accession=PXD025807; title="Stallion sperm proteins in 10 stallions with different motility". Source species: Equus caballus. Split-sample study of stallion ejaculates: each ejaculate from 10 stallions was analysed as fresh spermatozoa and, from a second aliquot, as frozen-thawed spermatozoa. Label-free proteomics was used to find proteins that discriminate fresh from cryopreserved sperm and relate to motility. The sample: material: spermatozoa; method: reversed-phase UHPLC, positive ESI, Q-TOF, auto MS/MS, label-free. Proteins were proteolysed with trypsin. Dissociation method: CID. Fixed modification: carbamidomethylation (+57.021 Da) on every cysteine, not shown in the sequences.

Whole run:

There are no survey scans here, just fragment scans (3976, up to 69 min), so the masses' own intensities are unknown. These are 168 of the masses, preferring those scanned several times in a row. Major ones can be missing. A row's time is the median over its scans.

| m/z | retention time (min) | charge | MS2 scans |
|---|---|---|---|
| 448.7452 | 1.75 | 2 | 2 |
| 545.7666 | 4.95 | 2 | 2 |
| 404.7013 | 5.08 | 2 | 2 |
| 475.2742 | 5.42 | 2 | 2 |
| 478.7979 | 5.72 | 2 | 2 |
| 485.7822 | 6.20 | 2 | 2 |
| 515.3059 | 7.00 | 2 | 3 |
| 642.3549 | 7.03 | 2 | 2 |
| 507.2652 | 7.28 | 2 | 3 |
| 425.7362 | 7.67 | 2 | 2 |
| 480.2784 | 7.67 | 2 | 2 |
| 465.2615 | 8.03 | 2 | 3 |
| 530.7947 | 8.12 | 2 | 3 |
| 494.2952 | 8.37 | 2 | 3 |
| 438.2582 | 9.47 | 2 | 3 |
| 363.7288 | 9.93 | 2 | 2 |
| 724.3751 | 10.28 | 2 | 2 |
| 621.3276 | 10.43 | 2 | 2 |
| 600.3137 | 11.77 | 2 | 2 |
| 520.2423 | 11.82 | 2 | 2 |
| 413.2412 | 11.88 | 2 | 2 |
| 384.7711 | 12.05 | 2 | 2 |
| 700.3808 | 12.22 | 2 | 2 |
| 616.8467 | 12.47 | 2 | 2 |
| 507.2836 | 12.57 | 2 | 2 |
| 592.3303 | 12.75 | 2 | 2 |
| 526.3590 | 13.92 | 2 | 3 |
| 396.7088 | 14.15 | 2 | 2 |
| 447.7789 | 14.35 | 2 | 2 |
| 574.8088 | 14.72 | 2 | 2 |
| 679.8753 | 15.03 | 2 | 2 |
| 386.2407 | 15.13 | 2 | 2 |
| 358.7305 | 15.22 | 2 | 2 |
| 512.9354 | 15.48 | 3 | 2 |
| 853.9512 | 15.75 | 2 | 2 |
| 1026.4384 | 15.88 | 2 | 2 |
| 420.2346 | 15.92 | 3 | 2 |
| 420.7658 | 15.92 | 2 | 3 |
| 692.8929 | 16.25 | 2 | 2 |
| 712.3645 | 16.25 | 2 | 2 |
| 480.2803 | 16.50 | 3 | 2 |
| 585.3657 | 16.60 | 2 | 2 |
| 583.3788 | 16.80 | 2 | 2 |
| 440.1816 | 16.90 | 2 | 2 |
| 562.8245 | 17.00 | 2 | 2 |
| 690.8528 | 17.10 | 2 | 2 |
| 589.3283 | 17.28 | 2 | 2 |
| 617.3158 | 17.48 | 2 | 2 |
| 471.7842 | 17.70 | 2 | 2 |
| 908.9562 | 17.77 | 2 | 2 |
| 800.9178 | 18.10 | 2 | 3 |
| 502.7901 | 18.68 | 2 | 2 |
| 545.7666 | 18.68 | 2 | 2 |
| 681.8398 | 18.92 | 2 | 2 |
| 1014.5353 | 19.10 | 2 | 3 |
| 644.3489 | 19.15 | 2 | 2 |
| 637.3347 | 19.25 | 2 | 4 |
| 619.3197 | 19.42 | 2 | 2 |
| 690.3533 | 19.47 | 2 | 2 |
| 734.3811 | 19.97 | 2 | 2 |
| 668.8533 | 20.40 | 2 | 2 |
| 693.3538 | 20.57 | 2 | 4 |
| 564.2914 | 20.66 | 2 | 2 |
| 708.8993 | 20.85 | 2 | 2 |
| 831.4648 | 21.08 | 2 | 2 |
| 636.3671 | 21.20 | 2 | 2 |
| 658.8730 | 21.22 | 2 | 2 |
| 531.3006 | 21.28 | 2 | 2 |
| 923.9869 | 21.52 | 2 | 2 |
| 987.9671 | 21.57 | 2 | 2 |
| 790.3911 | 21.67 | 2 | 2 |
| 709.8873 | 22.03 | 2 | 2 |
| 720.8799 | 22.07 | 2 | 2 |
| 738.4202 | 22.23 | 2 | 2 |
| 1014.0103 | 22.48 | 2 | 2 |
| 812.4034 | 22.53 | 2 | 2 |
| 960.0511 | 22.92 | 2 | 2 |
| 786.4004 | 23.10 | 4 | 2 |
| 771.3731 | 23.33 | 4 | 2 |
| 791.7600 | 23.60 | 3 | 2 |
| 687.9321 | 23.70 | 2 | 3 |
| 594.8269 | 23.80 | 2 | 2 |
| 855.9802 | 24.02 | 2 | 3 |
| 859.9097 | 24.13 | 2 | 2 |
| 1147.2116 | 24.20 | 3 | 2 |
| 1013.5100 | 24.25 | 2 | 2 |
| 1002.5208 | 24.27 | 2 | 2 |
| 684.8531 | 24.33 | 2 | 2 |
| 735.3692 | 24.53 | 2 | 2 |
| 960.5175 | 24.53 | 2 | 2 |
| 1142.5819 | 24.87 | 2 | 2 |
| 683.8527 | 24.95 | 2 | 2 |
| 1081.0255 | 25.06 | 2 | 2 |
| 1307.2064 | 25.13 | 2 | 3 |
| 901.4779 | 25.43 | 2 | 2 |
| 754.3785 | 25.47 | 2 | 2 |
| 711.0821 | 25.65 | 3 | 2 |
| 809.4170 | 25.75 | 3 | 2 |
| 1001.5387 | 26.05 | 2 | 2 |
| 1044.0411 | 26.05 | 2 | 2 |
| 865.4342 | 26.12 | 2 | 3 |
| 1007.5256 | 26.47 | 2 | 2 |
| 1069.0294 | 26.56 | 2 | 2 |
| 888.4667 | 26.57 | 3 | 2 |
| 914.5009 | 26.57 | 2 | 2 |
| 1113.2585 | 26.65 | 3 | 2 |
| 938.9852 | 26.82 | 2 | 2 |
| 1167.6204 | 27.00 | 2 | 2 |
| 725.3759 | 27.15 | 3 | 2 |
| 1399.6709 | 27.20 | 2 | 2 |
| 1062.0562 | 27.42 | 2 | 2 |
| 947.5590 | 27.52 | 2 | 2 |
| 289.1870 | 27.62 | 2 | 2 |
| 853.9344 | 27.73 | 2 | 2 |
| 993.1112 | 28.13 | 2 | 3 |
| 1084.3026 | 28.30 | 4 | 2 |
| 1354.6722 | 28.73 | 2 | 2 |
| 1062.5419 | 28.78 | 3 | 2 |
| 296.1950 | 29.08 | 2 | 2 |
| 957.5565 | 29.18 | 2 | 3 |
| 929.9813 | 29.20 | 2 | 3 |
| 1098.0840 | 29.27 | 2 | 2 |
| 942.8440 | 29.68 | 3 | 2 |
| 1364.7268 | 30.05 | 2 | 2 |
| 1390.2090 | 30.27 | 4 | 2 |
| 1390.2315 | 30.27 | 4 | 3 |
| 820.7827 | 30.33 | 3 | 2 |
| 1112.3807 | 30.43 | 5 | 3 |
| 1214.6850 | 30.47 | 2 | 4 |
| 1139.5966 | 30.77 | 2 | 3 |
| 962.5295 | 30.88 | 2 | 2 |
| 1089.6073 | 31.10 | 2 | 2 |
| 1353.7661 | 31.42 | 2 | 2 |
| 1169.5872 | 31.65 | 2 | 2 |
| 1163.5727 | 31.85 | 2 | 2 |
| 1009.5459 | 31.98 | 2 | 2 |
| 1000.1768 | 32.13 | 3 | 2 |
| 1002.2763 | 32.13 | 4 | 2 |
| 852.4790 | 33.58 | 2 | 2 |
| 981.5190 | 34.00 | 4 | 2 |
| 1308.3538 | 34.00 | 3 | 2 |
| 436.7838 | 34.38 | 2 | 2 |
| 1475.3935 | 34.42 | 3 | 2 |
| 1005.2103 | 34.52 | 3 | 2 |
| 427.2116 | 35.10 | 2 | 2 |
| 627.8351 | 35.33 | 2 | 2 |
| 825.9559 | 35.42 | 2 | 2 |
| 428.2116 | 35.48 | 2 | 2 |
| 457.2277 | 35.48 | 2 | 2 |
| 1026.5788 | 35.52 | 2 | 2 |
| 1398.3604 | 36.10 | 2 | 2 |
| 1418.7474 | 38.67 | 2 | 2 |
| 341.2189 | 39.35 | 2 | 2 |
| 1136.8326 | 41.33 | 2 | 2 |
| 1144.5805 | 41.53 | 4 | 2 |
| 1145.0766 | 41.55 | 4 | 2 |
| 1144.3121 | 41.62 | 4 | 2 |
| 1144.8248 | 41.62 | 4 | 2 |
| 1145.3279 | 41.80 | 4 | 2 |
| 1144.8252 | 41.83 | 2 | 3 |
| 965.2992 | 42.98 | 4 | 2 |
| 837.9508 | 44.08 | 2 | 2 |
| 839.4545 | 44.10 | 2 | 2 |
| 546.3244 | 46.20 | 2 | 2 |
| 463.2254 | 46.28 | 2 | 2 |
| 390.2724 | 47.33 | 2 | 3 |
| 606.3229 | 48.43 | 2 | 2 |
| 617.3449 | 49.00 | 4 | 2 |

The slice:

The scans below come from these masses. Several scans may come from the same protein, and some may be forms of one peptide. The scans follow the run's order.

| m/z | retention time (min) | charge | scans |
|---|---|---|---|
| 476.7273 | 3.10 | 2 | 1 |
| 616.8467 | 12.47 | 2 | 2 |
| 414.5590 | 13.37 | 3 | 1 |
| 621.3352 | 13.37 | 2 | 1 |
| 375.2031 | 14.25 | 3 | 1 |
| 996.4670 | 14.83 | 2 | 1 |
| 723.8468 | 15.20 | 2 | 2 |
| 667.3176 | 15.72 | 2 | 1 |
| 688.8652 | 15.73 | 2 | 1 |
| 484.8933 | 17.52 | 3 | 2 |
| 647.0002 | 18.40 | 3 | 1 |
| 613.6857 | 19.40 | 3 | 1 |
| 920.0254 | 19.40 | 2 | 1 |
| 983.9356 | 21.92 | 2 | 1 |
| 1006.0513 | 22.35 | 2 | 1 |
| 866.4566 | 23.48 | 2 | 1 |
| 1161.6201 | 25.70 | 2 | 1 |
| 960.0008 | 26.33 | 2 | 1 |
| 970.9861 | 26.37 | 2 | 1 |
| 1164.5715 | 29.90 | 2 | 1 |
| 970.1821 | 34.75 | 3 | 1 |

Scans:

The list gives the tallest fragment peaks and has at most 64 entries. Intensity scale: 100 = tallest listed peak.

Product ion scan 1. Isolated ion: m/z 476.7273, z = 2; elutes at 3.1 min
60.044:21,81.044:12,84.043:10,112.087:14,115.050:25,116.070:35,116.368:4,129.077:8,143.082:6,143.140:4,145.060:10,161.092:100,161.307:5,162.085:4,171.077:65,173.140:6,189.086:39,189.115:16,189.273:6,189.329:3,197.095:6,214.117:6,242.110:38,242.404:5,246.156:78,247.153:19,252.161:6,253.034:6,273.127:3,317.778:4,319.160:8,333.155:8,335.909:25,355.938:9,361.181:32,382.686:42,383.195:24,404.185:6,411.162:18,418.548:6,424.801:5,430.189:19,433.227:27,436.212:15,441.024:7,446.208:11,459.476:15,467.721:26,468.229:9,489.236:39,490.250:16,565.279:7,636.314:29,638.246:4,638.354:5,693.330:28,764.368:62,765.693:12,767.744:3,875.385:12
Matches:
  STAGFQDAR	very high
Fragment matches: 60.044 [a1]; 84.043 [imm. Q-17]; 112.087 [imm. R-17]; 161.092 [a2]; 171.077 [b2-18]; 189.086 [b2]; 242.110 [b3-18]; 246.156 [y2]; 333.155 [GFQ internal]; 361.181 [y3]; 382.686 [y7^2]; 446.208 [b5-18]; 467.721 [precursor-18^2]; 489.236 [y4]; 636.314 [y5]; 693.330 [y6]; 764.368 [y7]

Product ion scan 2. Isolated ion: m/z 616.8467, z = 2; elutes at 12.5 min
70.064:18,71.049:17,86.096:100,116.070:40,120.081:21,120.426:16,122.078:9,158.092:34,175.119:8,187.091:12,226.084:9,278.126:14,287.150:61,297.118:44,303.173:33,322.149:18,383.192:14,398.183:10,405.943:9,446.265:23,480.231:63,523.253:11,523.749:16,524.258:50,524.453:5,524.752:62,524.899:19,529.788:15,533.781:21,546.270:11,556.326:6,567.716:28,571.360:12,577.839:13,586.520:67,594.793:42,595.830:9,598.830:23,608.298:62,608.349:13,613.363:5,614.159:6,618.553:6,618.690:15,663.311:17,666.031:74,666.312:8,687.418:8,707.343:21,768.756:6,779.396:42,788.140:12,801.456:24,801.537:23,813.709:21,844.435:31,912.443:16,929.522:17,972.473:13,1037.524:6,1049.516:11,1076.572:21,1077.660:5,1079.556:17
Matches:
  FRQNLQGTLR	very high
Fragment matches: 86.096 [imm. L/I]; 120.081 [imm. F]; 158.092 [y1-17]; 175.119 [y1]; 287.150 [b2-17]; 446.265 [y4]; 529.788 [b9^2]; 546.270 [b4]; 556.326 [y5-18]; 687.418 [y6]; 801.456 [y7]; 844.435 [b7]; 929.522 [y8]

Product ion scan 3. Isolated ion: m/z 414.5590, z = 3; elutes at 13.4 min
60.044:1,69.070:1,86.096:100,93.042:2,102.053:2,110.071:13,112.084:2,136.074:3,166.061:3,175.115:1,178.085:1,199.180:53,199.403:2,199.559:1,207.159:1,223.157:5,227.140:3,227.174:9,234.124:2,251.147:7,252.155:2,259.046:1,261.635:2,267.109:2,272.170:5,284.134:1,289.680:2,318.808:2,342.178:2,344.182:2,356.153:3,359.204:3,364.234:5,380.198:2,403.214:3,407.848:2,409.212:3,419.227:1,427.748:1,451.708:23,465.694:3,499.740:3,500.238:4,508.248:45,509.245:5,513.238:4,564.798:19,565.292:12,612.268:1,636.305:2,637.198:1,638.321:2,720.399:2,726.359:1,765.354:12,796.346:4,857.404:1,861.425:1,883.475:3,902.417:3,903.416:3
Matches:
  IIIHENYSPR	very high
Fragment matches: 60.044 [imm. S]; 86.096 [imm. L/I]; 102.053 [imm. E]; 110.071 [imm. H]; 136.074 [imm. Y]; 199.180 [a2]; 223.157 [IH-28 internal]; 227.174 [b2]; 251.147 [IH internal]; 261.635 [y4^2]; 267.109 [HE internal]; 272.170 [y2]; 342.178 [y3-17]; 359.204 [y3]; 364.234 [IIH internal]; 451.708 [y7^2]; 499.740 [y8-17^2]; 508.248 [y8^2]; 564.798 [y9^2]; 636.305 [y5]; 720.399 [b6]; 765.354 [y6]; 883.475 [b7]; 902.417 [y7]; 903.416 [y7 13C]

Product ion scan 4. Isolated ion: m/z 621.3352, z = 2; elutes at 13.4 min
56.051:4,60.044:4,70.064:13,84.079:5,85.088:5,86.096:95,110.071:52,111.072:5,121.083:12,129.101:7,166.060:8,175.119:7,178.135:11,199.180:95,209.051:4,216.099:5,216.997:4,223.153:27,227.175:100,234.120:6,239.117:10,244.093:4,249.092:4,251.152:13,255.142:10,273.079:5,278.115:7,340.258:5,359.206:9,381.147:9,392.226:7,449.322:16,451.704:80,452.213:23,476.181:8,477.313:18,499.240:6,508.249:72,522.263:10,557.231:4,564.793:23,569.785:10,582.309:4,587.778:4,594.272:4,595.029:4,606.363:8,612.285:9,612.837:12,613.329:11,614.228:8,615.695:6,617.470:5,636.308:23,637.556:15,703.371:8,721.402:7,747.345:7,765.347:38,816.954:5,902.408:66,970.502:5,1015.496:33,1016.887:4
Same neutral mass as scan 3, at another charge and at about the same time. The peaks in common include that scan's b2, y3, y5, y6, y7, y7^2, y8^2 and y9^2.
Matches:
  IIIHENYSPR	very high
Fragment matches: 60.044 [imm. S]; 70.064 [imm. P]; 86.096 [imm. L/I]; 110.071 [imm. H]; 175.119 [y1]; 199.180 [a2]; 216.099 [EN-28 internal]; 227.175 [b2]; 244.093 [EN internal]; 255.142 [y2-17]; 340.258 [b3]; 359.206 [y3]; 449.322 [a4]; 451.704 [y7^2]; 477.313 [b4]; 499.240 [y8-18^2]; 508.249 [y8^2]; 522.263 [y4]; 564.793 [y9^2]; 606.363 [b5]; 636.308 [y5]; 703.371 [b6-17]; 747.345 [y6-18]; 765.347 [y6]; 902.408 [y7]; 970.502 [b8]; 1015.496 [y8]

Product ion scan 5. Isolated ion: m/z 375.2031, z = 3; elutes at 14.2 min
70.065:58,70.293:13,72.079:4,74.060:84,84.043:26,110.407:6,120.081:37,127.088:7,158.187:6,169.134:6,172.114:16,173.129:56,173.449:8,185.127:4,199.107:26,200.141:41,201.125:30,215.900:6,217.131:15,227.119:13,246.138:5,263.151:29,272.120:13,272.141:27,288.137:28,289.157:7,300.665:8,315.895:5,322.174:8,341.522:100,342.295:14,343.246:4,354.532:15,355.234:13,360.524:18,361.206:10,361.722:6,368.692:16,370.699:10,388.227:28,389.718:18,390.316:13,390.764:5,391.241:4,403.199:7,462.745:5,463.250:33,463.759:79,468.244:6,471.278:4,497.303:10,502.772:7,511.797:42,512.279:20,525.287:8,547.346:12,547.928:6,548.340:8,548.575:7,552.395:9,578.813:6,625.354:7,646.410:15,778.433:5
Matches:
  TPFGPVHVNR	very high
Fragment matches: 70.065 [imm. P]; 72.079 [imm. V]; 74.060 [a1]; 120.081 [imm. F]; 199.107 [b2]; 263.151 [y4^2]; 289.157 [y2]; 341.522 [y9^3]; 361.206 [y6^2]; 368.692 [b7^2]; 388.227 [y3]; 389.718 [y7^2]; 403.199 [b4]; 463.250 [y8^2]; 525.287 [y4]; 778.433 [y7]

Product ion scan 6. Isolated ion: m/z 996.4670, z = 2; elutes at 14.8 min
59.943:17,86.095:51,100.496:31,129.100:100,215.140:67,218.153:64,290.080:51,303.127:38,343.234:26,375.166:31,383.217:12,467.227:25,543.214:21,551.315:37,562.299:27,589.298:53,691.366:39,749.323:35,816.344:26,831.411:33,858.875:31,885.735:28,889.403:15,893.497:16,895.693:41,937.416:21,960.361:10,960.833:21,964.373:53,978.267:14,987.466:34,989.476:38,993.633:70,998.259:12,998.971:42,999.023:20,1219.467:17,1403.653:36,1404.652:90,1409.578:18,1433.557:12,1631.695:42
Matches:
  TLKMDCSETHVQLACAK	high
Fragment matches: 86.095 [imm. L/I]; 215.140 [b2]; 218.153 [y2]; 343.234 [b3]; 375.166 [KMD internal]; 467.227 [ETHV internal]; 562.299 [y5]; 589.298 [b5]; 749.323 [b6]; 816.344 [y14-18^2]; 889.403 [y15^2]; 937.416 [y16-17^2]; 987.466 [precursor-18^2]; 1403.653 [y12]; 1631.695 [y14-18]

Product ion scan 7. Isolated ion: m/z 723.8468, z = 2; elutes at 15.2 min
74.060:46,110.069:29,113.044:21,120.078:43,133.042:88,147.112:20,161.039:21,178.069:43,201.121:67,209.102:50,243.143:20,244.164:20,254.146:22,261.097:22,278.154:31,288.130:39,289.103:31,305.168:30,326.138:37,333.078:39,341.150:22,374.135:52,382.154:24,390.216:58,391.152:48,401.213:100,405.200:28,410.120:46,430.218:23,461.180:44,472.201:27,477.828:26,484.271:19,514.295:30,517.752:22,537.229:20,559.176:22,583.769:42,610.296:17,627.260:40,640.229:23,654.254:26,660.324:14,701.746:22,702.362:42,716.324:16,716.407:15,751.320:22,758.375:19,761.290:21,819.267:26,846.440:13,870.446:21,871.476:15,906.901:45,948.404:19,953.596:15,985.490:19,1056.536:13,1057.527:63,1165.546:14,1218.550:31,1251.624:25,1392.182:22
Matches: no peptide assigned

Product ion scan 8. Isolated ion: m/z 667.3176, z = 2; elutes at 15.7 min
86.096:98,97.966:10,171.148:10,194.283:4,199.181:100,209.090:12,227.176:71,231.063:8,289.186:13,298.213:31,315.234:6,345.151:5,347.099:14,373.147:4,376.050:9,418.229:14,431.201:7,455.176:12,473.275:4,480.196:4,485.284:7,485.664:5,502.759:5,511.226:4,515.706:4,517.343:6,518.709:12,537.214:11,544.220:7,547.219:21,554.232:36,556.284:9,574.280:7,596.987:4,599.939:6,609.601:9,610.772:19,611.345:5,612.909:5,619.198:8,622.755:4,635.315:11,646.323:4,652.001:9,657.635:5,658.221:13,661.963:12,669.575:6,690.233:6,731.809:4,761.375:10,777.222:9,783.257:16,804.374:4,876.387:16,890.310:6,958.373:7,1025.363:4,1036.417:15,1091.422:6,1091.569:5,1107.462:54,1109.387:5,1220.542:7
Matches:
  ILACDDLDEAAK	very high
Fragment matches: 86.096 [imm. L/I]; 199.181 [a2]; 227.176 [b2]; 289.186 [y3]; 298.213 [b3]; 347.099 [ACD internal]; 418.229 [y4]; 518.709 [y9^2]; 554.232 [y10^2]; 610.772 [y11^2]; 761.375 [y7]; 876.387 [y8]; 1036.417 [y9]; 1107.462 [y10]; 1220.542 [y11]

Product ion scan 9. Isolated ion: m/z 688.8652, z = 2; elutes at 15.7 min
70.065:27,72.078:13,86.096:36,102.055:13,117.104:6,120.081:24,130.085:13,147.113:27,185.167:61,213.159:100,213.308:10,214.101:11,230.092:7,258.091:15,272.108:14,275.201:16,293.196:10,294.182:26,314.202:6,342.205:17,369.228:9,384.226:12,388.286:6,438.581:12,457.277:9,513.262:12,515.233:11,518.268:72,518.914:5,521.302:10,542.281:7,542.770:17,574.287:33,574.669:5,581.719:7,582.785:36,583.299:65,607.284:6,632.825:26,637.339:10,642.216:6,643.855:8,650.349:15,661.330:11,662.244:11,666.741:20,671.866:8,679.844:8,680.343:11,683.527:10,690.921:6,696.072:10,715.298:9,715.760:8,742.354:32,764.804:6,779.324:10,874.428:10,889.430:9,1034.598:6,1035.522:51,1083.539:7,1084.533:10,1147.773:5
Matches:
  LVEPCKEAGVFK	very high
Fragment matches: 70.065 [imm. P]; 72.078 [imm. V]; 86.096 [imm. L/I]; 102.055 [imm. E]; 120.081 [imm. F]; 130.085 [y1-17]; 147.113 [y1]; 185.167 [a2]; 213.159 [b2]; 258.091 [PC internal]; 294.182 [y2]; 314.202 [a3]; 342.205 [b3]; 518.268 [y9^2]; 521.302 [y5]; 542.281 [b10^2]; 574.287 [y10-17^2]; 582.785 [y10^2]; 650.349 [y6]; 680.343 [precursor-17^2]; 1035.522 [y9]; 1083.539 [b10]

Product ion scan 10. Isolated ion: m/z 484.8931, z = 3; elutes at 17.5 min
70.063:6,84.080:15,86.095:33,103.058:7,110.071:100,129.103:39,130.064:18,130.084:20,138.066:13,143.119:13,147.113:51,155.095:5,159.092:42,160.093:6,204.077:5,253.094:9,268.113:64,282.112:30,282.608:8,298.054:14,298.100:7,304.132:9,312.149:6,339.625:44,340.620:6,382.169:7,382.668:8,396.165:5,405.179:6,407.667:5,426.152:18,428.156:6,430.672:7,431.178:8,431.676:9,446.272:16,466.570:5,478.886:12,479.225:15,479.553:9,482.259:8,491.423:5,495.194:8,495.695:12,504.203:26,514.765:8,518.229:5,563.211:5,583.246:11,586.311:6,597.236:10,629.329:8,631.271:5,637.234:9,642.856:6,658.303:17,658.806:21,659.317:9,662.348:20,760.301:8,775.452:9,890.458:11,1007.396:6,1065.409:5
Matches:
  HCAGHDLSEWLK	very high
Fragment matches: 84.080 [imm. K-17]; 86.095 [imm. L/I]; 110.071 [imm. H]; 129.103 [y1-18]; 130.084 [y1-17]; 147.113 [y1]; 159.092 [imm. W]; 160.093 [imm. W 13C]; 253.094 [HD internal]; 282.112 [b5^2]; 298.100 [b2]; 339.625 [b6^2]; 396.165 [b7^2]; 426.152 [b4]; 430.672 [b8-18^2]; 431.178 [b8-18^2 13C]; 446.272 [y3]; 478.886 [precursor-18^3]; 479.225 [precursor-17^3]; 495.194 [b9-18^2]; 504.203 [b9^2]; 563.211 [b5]; 597.236 [b10^2]; 658.303 [y11^2]; 658.806 [y11^2 13C]; 662.348 [y5]; 890.458 [y7]; 1007.396 [b9]

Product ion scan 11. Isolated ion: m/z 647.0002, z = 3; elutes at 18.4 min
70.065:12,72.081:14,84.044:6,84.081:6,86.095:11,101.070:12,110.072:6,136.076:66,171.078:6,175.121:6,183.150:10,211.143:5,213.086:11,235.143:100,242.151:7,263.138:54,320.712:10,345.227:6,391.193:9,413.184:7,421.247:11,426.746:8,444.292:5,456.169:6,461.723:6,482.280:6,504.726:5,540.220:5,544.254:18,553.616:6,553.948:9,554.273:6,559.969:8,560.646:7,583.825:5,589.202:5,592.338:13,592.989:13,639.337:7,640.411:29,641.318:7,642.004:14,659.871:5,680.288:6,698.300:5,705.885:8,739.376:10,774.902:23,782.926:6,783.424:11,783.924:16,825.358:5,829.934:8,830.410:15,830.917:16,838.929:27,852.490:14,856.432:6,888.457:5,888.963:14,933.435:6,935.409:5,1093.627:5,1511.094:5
Matches:
  YVQACSHLQPDPVVGLR	very high
Fragment matches: 70.065 [imm. P]; 72.081 [imm. V]; 84.044 [imm. Q-17]; 86.095 [imm. L/I]; 101.070 [imm. Q]; 110.072 [imm. H]; 136.076 [imm. Y]; 175.121 [y1]; 213.086 [PD internal]; 235.143 [a2]; 242.151 [LQ internal]; 263.138 [b2]; 320.712 [y6^2]; 345.227 [y3]; 391.193 [b3]; 426.746 [y8^2]; 444.292 [y4]; 544.254 [b9^2]; 640.411 [y6]; 641.318 [precursor-17^3]; 739.376 [y13^2]; 774.902 [y14^2]; 829.934 [y15-18^2]; 830.410 [y15-17^2]; 830.917 [y15-17^2 13C]; 838.929 [y15^2]; 852.490 [y8]; 888.457 [y16^2]; 1093.627 [y10]

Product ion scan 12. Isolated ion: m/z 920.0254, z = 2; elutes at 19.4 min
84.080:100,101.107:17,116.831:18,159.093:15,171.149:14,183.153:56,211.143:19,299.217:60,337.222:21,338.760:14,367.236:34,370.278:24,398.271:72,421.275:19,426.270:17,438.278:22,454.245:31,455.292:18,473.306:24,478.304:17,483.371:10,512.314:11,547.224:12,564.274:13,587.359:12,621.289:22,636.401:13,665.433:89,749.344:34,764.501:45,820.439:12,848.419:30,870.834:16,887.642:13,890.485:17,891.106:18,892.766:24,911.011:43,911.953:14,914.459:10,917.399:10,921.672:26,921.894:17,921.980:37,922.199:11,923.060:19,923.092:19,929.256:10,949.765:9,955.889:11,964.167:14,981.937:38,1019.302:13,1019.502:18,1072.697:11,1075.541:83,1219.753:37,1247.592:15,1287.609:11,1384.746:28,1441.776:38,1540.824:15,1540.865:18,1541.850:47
Matches:
  KAVVGPLVGAVVQGTNSSR	very high
Fragment matches: 84.080 [imm. K-17]; 101.107 [a1]; 370.278 [a4]; 398.271 [b4]; 438.278 [b5-17]; 455.292 [b5]; 564.274 [y5]; 621.289 [y6]; 665.433 [b7]; 749.344 [y7]; 764.501 [b8]; 820.439 [y17^2]; 848.419 [y8]; 911.011 [precursor-18^2]; 1072.697 [b12-18]; 1075.541 [y11]; 1384.746 [y14]; 1441.776 [y15]; 1540.824 [y16]

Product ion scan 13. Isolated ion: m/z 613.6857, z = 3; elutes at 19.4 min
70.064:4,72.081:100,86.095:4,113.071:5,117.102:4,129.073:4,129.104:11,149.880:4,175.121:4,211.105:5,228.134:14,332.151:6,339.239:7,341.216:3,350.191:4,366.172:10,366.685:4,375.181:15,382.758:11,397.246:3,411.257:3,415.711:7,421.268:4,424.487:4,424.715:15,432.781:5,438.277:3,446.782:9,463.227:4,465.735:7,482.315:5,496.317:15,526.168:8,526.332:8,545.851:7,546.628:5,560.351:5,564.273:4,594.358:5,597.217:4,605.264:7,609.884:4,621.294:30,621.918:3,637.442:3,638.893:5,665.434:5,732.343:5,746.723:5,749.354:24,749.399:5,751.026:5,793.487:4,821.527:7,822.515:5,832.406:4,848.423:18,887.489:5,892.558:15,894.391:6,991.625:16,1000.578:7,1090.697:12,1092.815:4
The same neutral mass as scan 12, at another charge and at about the same time. Recurring here: that scan's b7, y5, y6, y7 and y8.
Matches:
  KAVVGPLVGAVVQGTNSSR	very high
Fragment matches: 70.064 [imm. P]; 72.081 [imm. V]; 86.095 [imm. L/I]; 175.121 [y1]; 228.134 [VQ internal]; 332.151 [y3-17]; 341.216 [LVGA internal]; 366.172 [y7-18^2]; 375.181 [y7^2]; 382.758 [b8^2]; 415.711 [y8-18^2]; 424.715 [y8^2]; 438.277 [b5-17]; 446.782 [b10^2]; 463.227 [y4]; 465.735 [y9-17^2]; 496.317 [b11^2]; 545.851 [b12^2]; 564.273 [y5]; 609.884 [b13^2]; 621.294 [y6]; 637.442 [a7]; 665.434 [b7]; 749.354 [y7]; 821.527 [b9]; 848.423 [y8]; 892.558 [b10]; 991.625 [b11]; 1090.697 [b12]

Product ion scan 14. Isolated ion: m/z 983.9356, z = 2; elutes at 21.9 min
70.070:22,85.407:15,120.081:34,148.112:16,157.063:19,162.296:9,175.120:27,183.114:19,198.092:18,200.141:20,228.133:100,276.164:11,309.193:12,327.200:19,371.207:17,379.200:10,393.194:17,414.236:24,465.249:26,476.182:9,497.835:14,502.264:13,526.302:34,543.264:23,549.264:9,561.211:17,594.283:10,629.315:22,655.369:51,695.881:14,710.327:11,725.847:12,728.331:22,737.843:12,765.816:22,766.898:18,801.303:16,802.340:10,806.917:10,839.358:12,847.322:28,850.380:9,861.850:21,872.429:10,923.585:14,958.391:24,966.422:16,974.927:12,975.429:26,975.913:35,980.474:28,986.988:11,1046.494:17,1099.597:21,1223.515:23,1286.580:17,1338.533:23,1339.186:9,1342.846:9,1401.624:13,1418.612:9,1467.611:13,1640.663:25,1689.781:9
Matches:
  QVVSSQN[Deamidated]GMNAWDSWTR	very high
Fragment matches: 175.120 [y1]; 200.141 [a2]; 228.133 [b2]; 276.164 [y2]; 309.193 [b3-18]; 327.200 [b3]; 414.236 [b4]; 549.264 [y4]; 629.315 [b6]; 850.380 [y6]; 861.850 [y15-17^2]; 974.927 [precursor-18^2]; 975.429 [precursor-17^2]; 1223.515 [y10]; 1338.533 [y11]; 1418.612 [b13]; 1640.663 [y14]

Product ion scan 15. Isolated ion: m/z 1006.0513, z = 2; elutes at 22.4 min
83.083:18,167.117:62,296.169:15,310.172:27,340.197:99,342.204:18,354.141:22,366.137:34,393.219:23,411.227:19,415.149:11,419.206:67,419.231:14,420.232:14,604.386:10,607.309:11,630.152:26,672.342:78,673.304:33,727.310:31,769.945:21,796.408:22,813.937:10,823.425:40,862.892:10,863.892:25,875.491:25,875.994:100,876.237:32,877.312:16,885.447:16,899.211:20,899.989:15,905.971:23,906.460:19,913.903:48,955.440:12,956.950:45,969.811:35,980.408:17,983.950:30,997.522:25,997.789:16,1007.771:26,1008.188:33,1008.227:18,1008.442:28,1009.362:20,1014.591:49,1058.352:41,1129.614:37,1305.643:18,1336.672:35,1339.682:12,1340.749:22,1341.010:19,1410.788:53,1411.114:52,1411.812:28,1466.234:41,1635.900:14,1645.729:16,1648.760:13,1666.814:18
Matches:
  FNPNKAPIDSNPITLTIR	high
Fragment matches: 672.342 [b6]; 769.945 [y14^2]; 875.491 [y16^2]; 1014.591 [y9]; 1129.614 [y10]; 1410.788 [y13]; 1635.900 [y15-17]

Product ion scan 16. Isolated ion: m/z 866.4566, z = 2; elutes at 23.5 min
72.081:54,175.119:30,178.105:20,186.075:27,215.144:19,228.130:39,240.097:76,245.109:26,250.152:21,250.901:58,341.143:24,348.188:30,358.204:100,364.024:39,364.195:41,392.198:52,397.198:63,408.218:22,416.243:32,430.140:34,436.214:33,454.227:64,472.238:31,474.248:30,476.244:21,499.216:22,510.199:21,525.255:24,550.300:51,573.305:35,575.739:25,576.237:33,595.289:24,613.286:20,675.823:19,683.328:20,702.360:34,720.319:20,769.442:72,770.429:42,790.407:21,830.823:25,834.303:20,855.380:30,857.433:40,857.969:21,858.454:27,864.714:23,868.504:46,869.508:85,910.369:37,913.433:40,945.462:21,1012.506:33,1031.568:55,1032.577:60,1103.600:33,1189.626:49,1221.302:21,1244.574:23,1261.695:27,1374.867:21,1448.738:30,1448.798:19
Matches:
  EQTLASAYVPVVMAPR	high
Fragment matches: 72.081 [imm. V]; 175.119 [y1]; 240.097 [b2-18]; 341.143 [b3-18]; 454.227 [b4-18]; 472.238 [b4]; 474.248 [y4]; 613.286 [b6-17]; 683.328 [b7-18]; 769.442 [y7]; 868.504 [y8]; 945.462 [b9-18]; 1031.568 [y9]; 1032.577 [y9 13C]; 1189.626 [y11]

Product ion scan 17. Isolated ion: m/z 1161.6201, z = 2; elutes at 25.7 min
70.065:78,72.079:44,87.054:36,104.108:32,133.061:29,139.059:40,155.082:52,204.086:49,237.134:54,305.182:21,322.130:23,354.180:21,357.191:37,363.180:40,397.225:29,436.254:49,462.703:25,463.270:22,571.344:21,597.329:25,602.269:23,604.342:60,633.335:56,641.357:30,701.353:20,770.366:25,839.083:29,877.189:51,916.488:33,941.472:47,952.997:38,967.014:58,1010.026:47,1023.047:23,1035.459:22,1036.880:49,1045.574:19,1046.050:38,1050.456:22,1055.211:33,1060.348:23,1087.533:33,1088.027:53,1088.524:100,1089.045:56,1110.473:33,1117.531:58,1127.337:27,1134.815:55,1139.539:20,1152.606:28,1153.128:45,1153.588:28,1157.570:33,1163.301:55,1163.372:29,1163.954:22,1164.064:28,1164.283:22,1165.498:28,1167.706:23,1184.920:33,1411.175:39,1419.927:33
Matches:
  AKRPGVYTATWPYLNWIASK	low
Fragment matches: 70.065 [imm. P]; 72.079 [imm. V]; 305.182 [y3]; 604.342 [y5]; 701.353 [y6-17]; 952.997 [b16^2]; 1045.574 [b10]; 1152.606 [precursor-18^2]; 1153.128 [precursor-17^2]

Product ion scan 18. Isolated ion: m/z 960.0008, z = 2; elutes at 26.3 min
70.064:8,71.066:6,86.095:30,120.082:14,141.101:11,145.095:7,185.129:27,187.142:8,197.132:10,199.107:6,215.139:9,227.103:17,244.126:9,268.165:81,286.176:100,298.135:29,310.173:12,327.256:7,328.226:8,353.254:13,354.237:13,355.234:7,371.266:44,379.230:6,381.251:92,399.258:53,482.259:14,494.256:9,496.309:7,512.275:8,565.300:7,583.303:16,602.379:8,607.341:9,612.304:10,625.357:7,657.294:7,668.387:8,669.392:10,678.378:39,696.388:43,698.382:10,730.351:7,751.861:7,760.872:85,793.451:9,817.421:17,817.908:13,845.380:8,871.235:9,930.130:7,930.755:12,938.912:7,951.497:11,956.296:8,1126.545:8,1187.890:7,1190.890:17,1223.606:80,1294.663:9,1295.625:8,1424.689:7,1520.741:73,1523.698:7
Matches:
  LATLPEAPPAIDWAYYK	very high
Fragment matches: 70.064 [imm. P]; 86.095 [imm. L/I]; 185.129 [b2]; 187.142 [TL-28 internal]; 199.107 [PE-28 internal]; 215.139 [TL internal]; 227.103 [PE internal]; 268.165 [b3-18]; 286.176 [b3]; 310.173 [y2]; 371.266 [a4]; 379.230 [PPAI internal]; 381.251 [b4-18]; 399.258 [b4]; 494.256 [PPAID internal]; 496.309 [b5]; 607.341 [b6-18]; 612.304 [y10^2]; 625.357 [b6]; 678.378 [b7-18]; 696.388 [b7]; 730.351 [y5]; 751.861 [y13-18^2]; 760.872 [y13^2]; 793.451 [b8]; 817.421 [y14^2]; 845.380 [y6]; 951.497 [precursor-17^2]; 1126.545 [y9]; 1223.606 [y10]; 1294.663 [y11]; 1520.741 [y13]

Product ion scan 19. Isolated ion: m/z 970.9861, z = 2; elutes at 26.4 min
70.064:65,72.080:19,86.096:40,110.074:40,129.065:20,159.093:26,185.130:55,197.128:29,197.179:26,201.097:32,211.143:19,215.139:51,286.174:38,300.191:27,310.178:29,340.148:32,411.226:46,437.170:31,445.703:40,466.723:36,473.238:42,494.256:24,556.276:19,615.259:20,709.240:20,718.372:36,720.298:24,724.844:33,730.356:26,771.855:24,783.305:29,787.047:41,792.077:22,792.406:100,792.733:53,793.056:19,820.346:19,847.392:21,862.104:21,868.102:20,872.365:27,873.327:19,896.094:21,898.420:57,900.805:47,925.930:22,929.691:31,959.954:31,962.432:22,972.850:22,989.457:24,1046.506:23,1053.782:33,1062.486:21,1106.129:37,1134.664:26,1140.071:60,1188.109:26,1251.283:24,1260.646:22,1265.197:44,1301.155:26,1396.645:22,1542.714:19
Matches:
  LATLPEAPPAIDWAYYK with a sodium ion in place of a proton (+21.982 Da); the site is not settled	low
Fragment matches: 70.064 [imm. P]; 86.096 [imm. L/I]; 159.093 [imm. W]; 185.130 [b2]; 286.174 [b3]; 310.178 [y2]; 473.238 [y3]; 730.356 [y5]; 771.855 [y13^2]; 962.432 [y7-18]; 1542.714 [y13]

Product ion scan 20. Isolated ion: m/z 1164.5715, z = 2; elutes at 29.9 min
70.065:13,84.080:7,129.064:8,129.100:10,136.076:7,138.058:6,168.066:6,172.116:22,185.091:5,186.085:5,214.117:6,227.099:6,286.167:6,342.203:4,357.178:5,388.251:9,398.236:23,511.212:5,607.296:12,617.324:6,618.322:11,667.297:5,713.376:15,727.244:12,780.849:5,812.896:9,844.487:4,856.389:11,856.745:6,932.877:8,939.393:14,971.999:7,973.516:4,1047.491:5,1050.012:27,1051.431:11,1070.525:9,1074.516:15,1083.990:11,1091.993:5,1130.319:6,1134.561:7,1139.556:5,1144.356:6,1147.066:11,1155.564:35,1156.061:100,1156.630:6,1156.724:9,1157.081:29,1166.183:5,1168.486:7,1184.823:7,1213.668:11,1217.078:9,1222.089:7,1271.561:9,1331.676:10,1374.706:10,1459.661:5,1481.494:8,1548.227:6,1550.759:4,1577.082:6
Matches:
  QTPSDHICVFNWLLNDLQK	low
Fragment matches: 70.065 [imm. P]; 84.080 [imm. K-17]; 357.178 [DLQ internal]; 388.251 [y3]; 511.212 [b5-18]; 617.324 [y5]; 713.376 [y6-17]; 939.393 [b8]; 1050.012 [y17^2]; 1155.564 [precursor-18^2]; 1156.061 [precursor-17^2]; 1168.486 [b10-17]

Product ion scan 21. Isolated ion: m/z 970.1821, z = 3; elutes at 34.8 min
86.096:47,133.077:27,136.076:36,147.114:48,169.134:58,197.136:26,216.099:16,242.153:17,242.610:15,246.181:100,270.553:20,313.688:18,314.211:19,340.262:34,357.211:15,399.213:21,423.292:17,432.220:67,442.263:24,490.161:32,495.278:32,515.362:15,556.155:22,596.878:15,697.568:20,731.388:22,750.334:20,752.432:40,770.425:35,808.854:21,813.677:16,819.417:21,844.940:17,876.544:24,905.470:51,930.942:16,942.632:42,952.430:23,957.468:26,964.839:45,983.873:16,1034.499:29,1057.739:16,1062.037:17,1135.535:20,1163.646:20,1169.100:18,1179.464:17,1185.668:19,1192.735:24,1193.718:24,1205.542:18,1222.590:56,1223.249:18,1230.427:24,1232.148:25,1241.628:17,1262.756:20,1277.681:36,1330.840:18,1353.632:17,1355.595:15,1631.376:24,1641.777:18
Matches:
  AVAVTNTLPVLLSLYMSTESSEDLQVK	high
Fragment matches: 86.096 [imm. L/I]; 136.076 [imm. Y]; 147.114 [y1]; 242.153 [b3]; 246.181 [y2]; 314.211 [LLS internal]; 357.211 [y3-17]; 442.263 [b5]; 731.388 [y6]; 750.334 [y13-17^2]; 752.432 [b8-18]; 905.470 [y8]; 1034.499 [y9]; 1135.535 [y10]; 1192.735 [b12]; 1205.542 [y11-17]; 1222.590 [y11]; 1262.756 [b13-17]; 1353.632 [y12]

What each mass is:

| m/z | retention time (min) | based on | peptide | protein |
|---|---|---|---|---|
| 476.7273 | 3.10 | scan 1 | STAGFQDAR | AKAP3 |
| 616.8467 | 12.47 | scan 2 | FRQNLQGTLR | ACR |
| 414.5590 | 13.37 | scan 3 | IIIHENYSPR | ACR |
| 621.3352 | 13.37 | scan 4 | IIIHENYSPR | ACR |
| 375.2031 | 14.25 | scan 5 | TPFGPVHVNR | RSPH9 |
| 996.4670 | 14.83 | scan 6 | TLKMDCSETHVQLACAK | LRRC37A/B like protein 1 C-terminal domain-containing protein (A0A9L0T5T2) |
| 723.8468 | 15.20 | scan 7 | no label | - |
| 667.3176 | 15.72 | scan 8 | ILACDDLDEAAK | SUCLA2 |
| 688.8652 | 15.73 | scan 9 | LVEPCKEAGVFK | TSC22D4 |
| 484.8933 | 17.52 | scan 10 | HCAGHDLSEWLK | Sperm acrosome associated 5 (F6YP75) |
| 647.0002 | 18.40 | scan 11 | YVQACSHLQPDPVVGLR | TSC22D4 |
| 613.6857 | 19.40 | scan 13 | KAVVGPLVGAVVQGTNSSR | GK2 |
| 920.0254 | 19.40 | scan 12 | KAVVGPLVGAVVQGTNSSR | GK2 |
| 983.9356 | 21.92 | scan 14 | QVVSSQN[Deamidated]GMNAWDSWTR | Sperm acrosome associated 5 (F6YP75) |
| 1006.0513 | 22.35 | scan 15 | FNPNKAPIDSNPITLTIR | PLCZ1 |
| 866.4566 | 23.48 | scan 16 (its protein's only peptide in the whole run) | EQTLASAYVPVVMAPR | Uncharacterized protein (F6W658) (rests on one peptide) |
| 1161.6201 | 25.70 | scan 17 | AKRPGVYTATWPYLNWIASK (uncertain) | ACR, if the peptide is right |
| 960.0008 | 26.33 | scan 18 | LATLPEAPPAIDWAYYK | ATP5PD |
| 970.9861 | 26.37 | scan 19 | LATLPEAPPAIDWAYYK with a sodium ion in place of a proton (+21.982 Da); the site is not settled (only a guess) | ATP5PD, if the peptide is right |
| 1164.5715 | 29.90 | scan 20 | QTPSDHICVFNWLLNDLQK (uncertain) | AKAP4, if the peptide is right |
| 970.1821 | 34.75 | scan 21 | AVAVTNTLPVLLSLYMSTESSEDLQVK | SPAG6 |

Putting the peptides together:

- Scans 2, 3 and 4: 2 peptides of Acrosin (ACR, F6ZRT9). These scans cover residues 33-42 and 129-138 of its 402 residues. Scan 17 may belong here too.
- Scans 9 and 11: 2 peptides of Sperm acrosome developmental regulator (TSC22D4, A0A3Q2GUM4). These scans cover residues 55-66 and 181-197 of its 204 residues.
- Scans 10 and 14: 2 peptides of Sperm acrosome associated 5 (LOC100061578, F6YP75). These scans cover residues 117-145 of its 164 residues.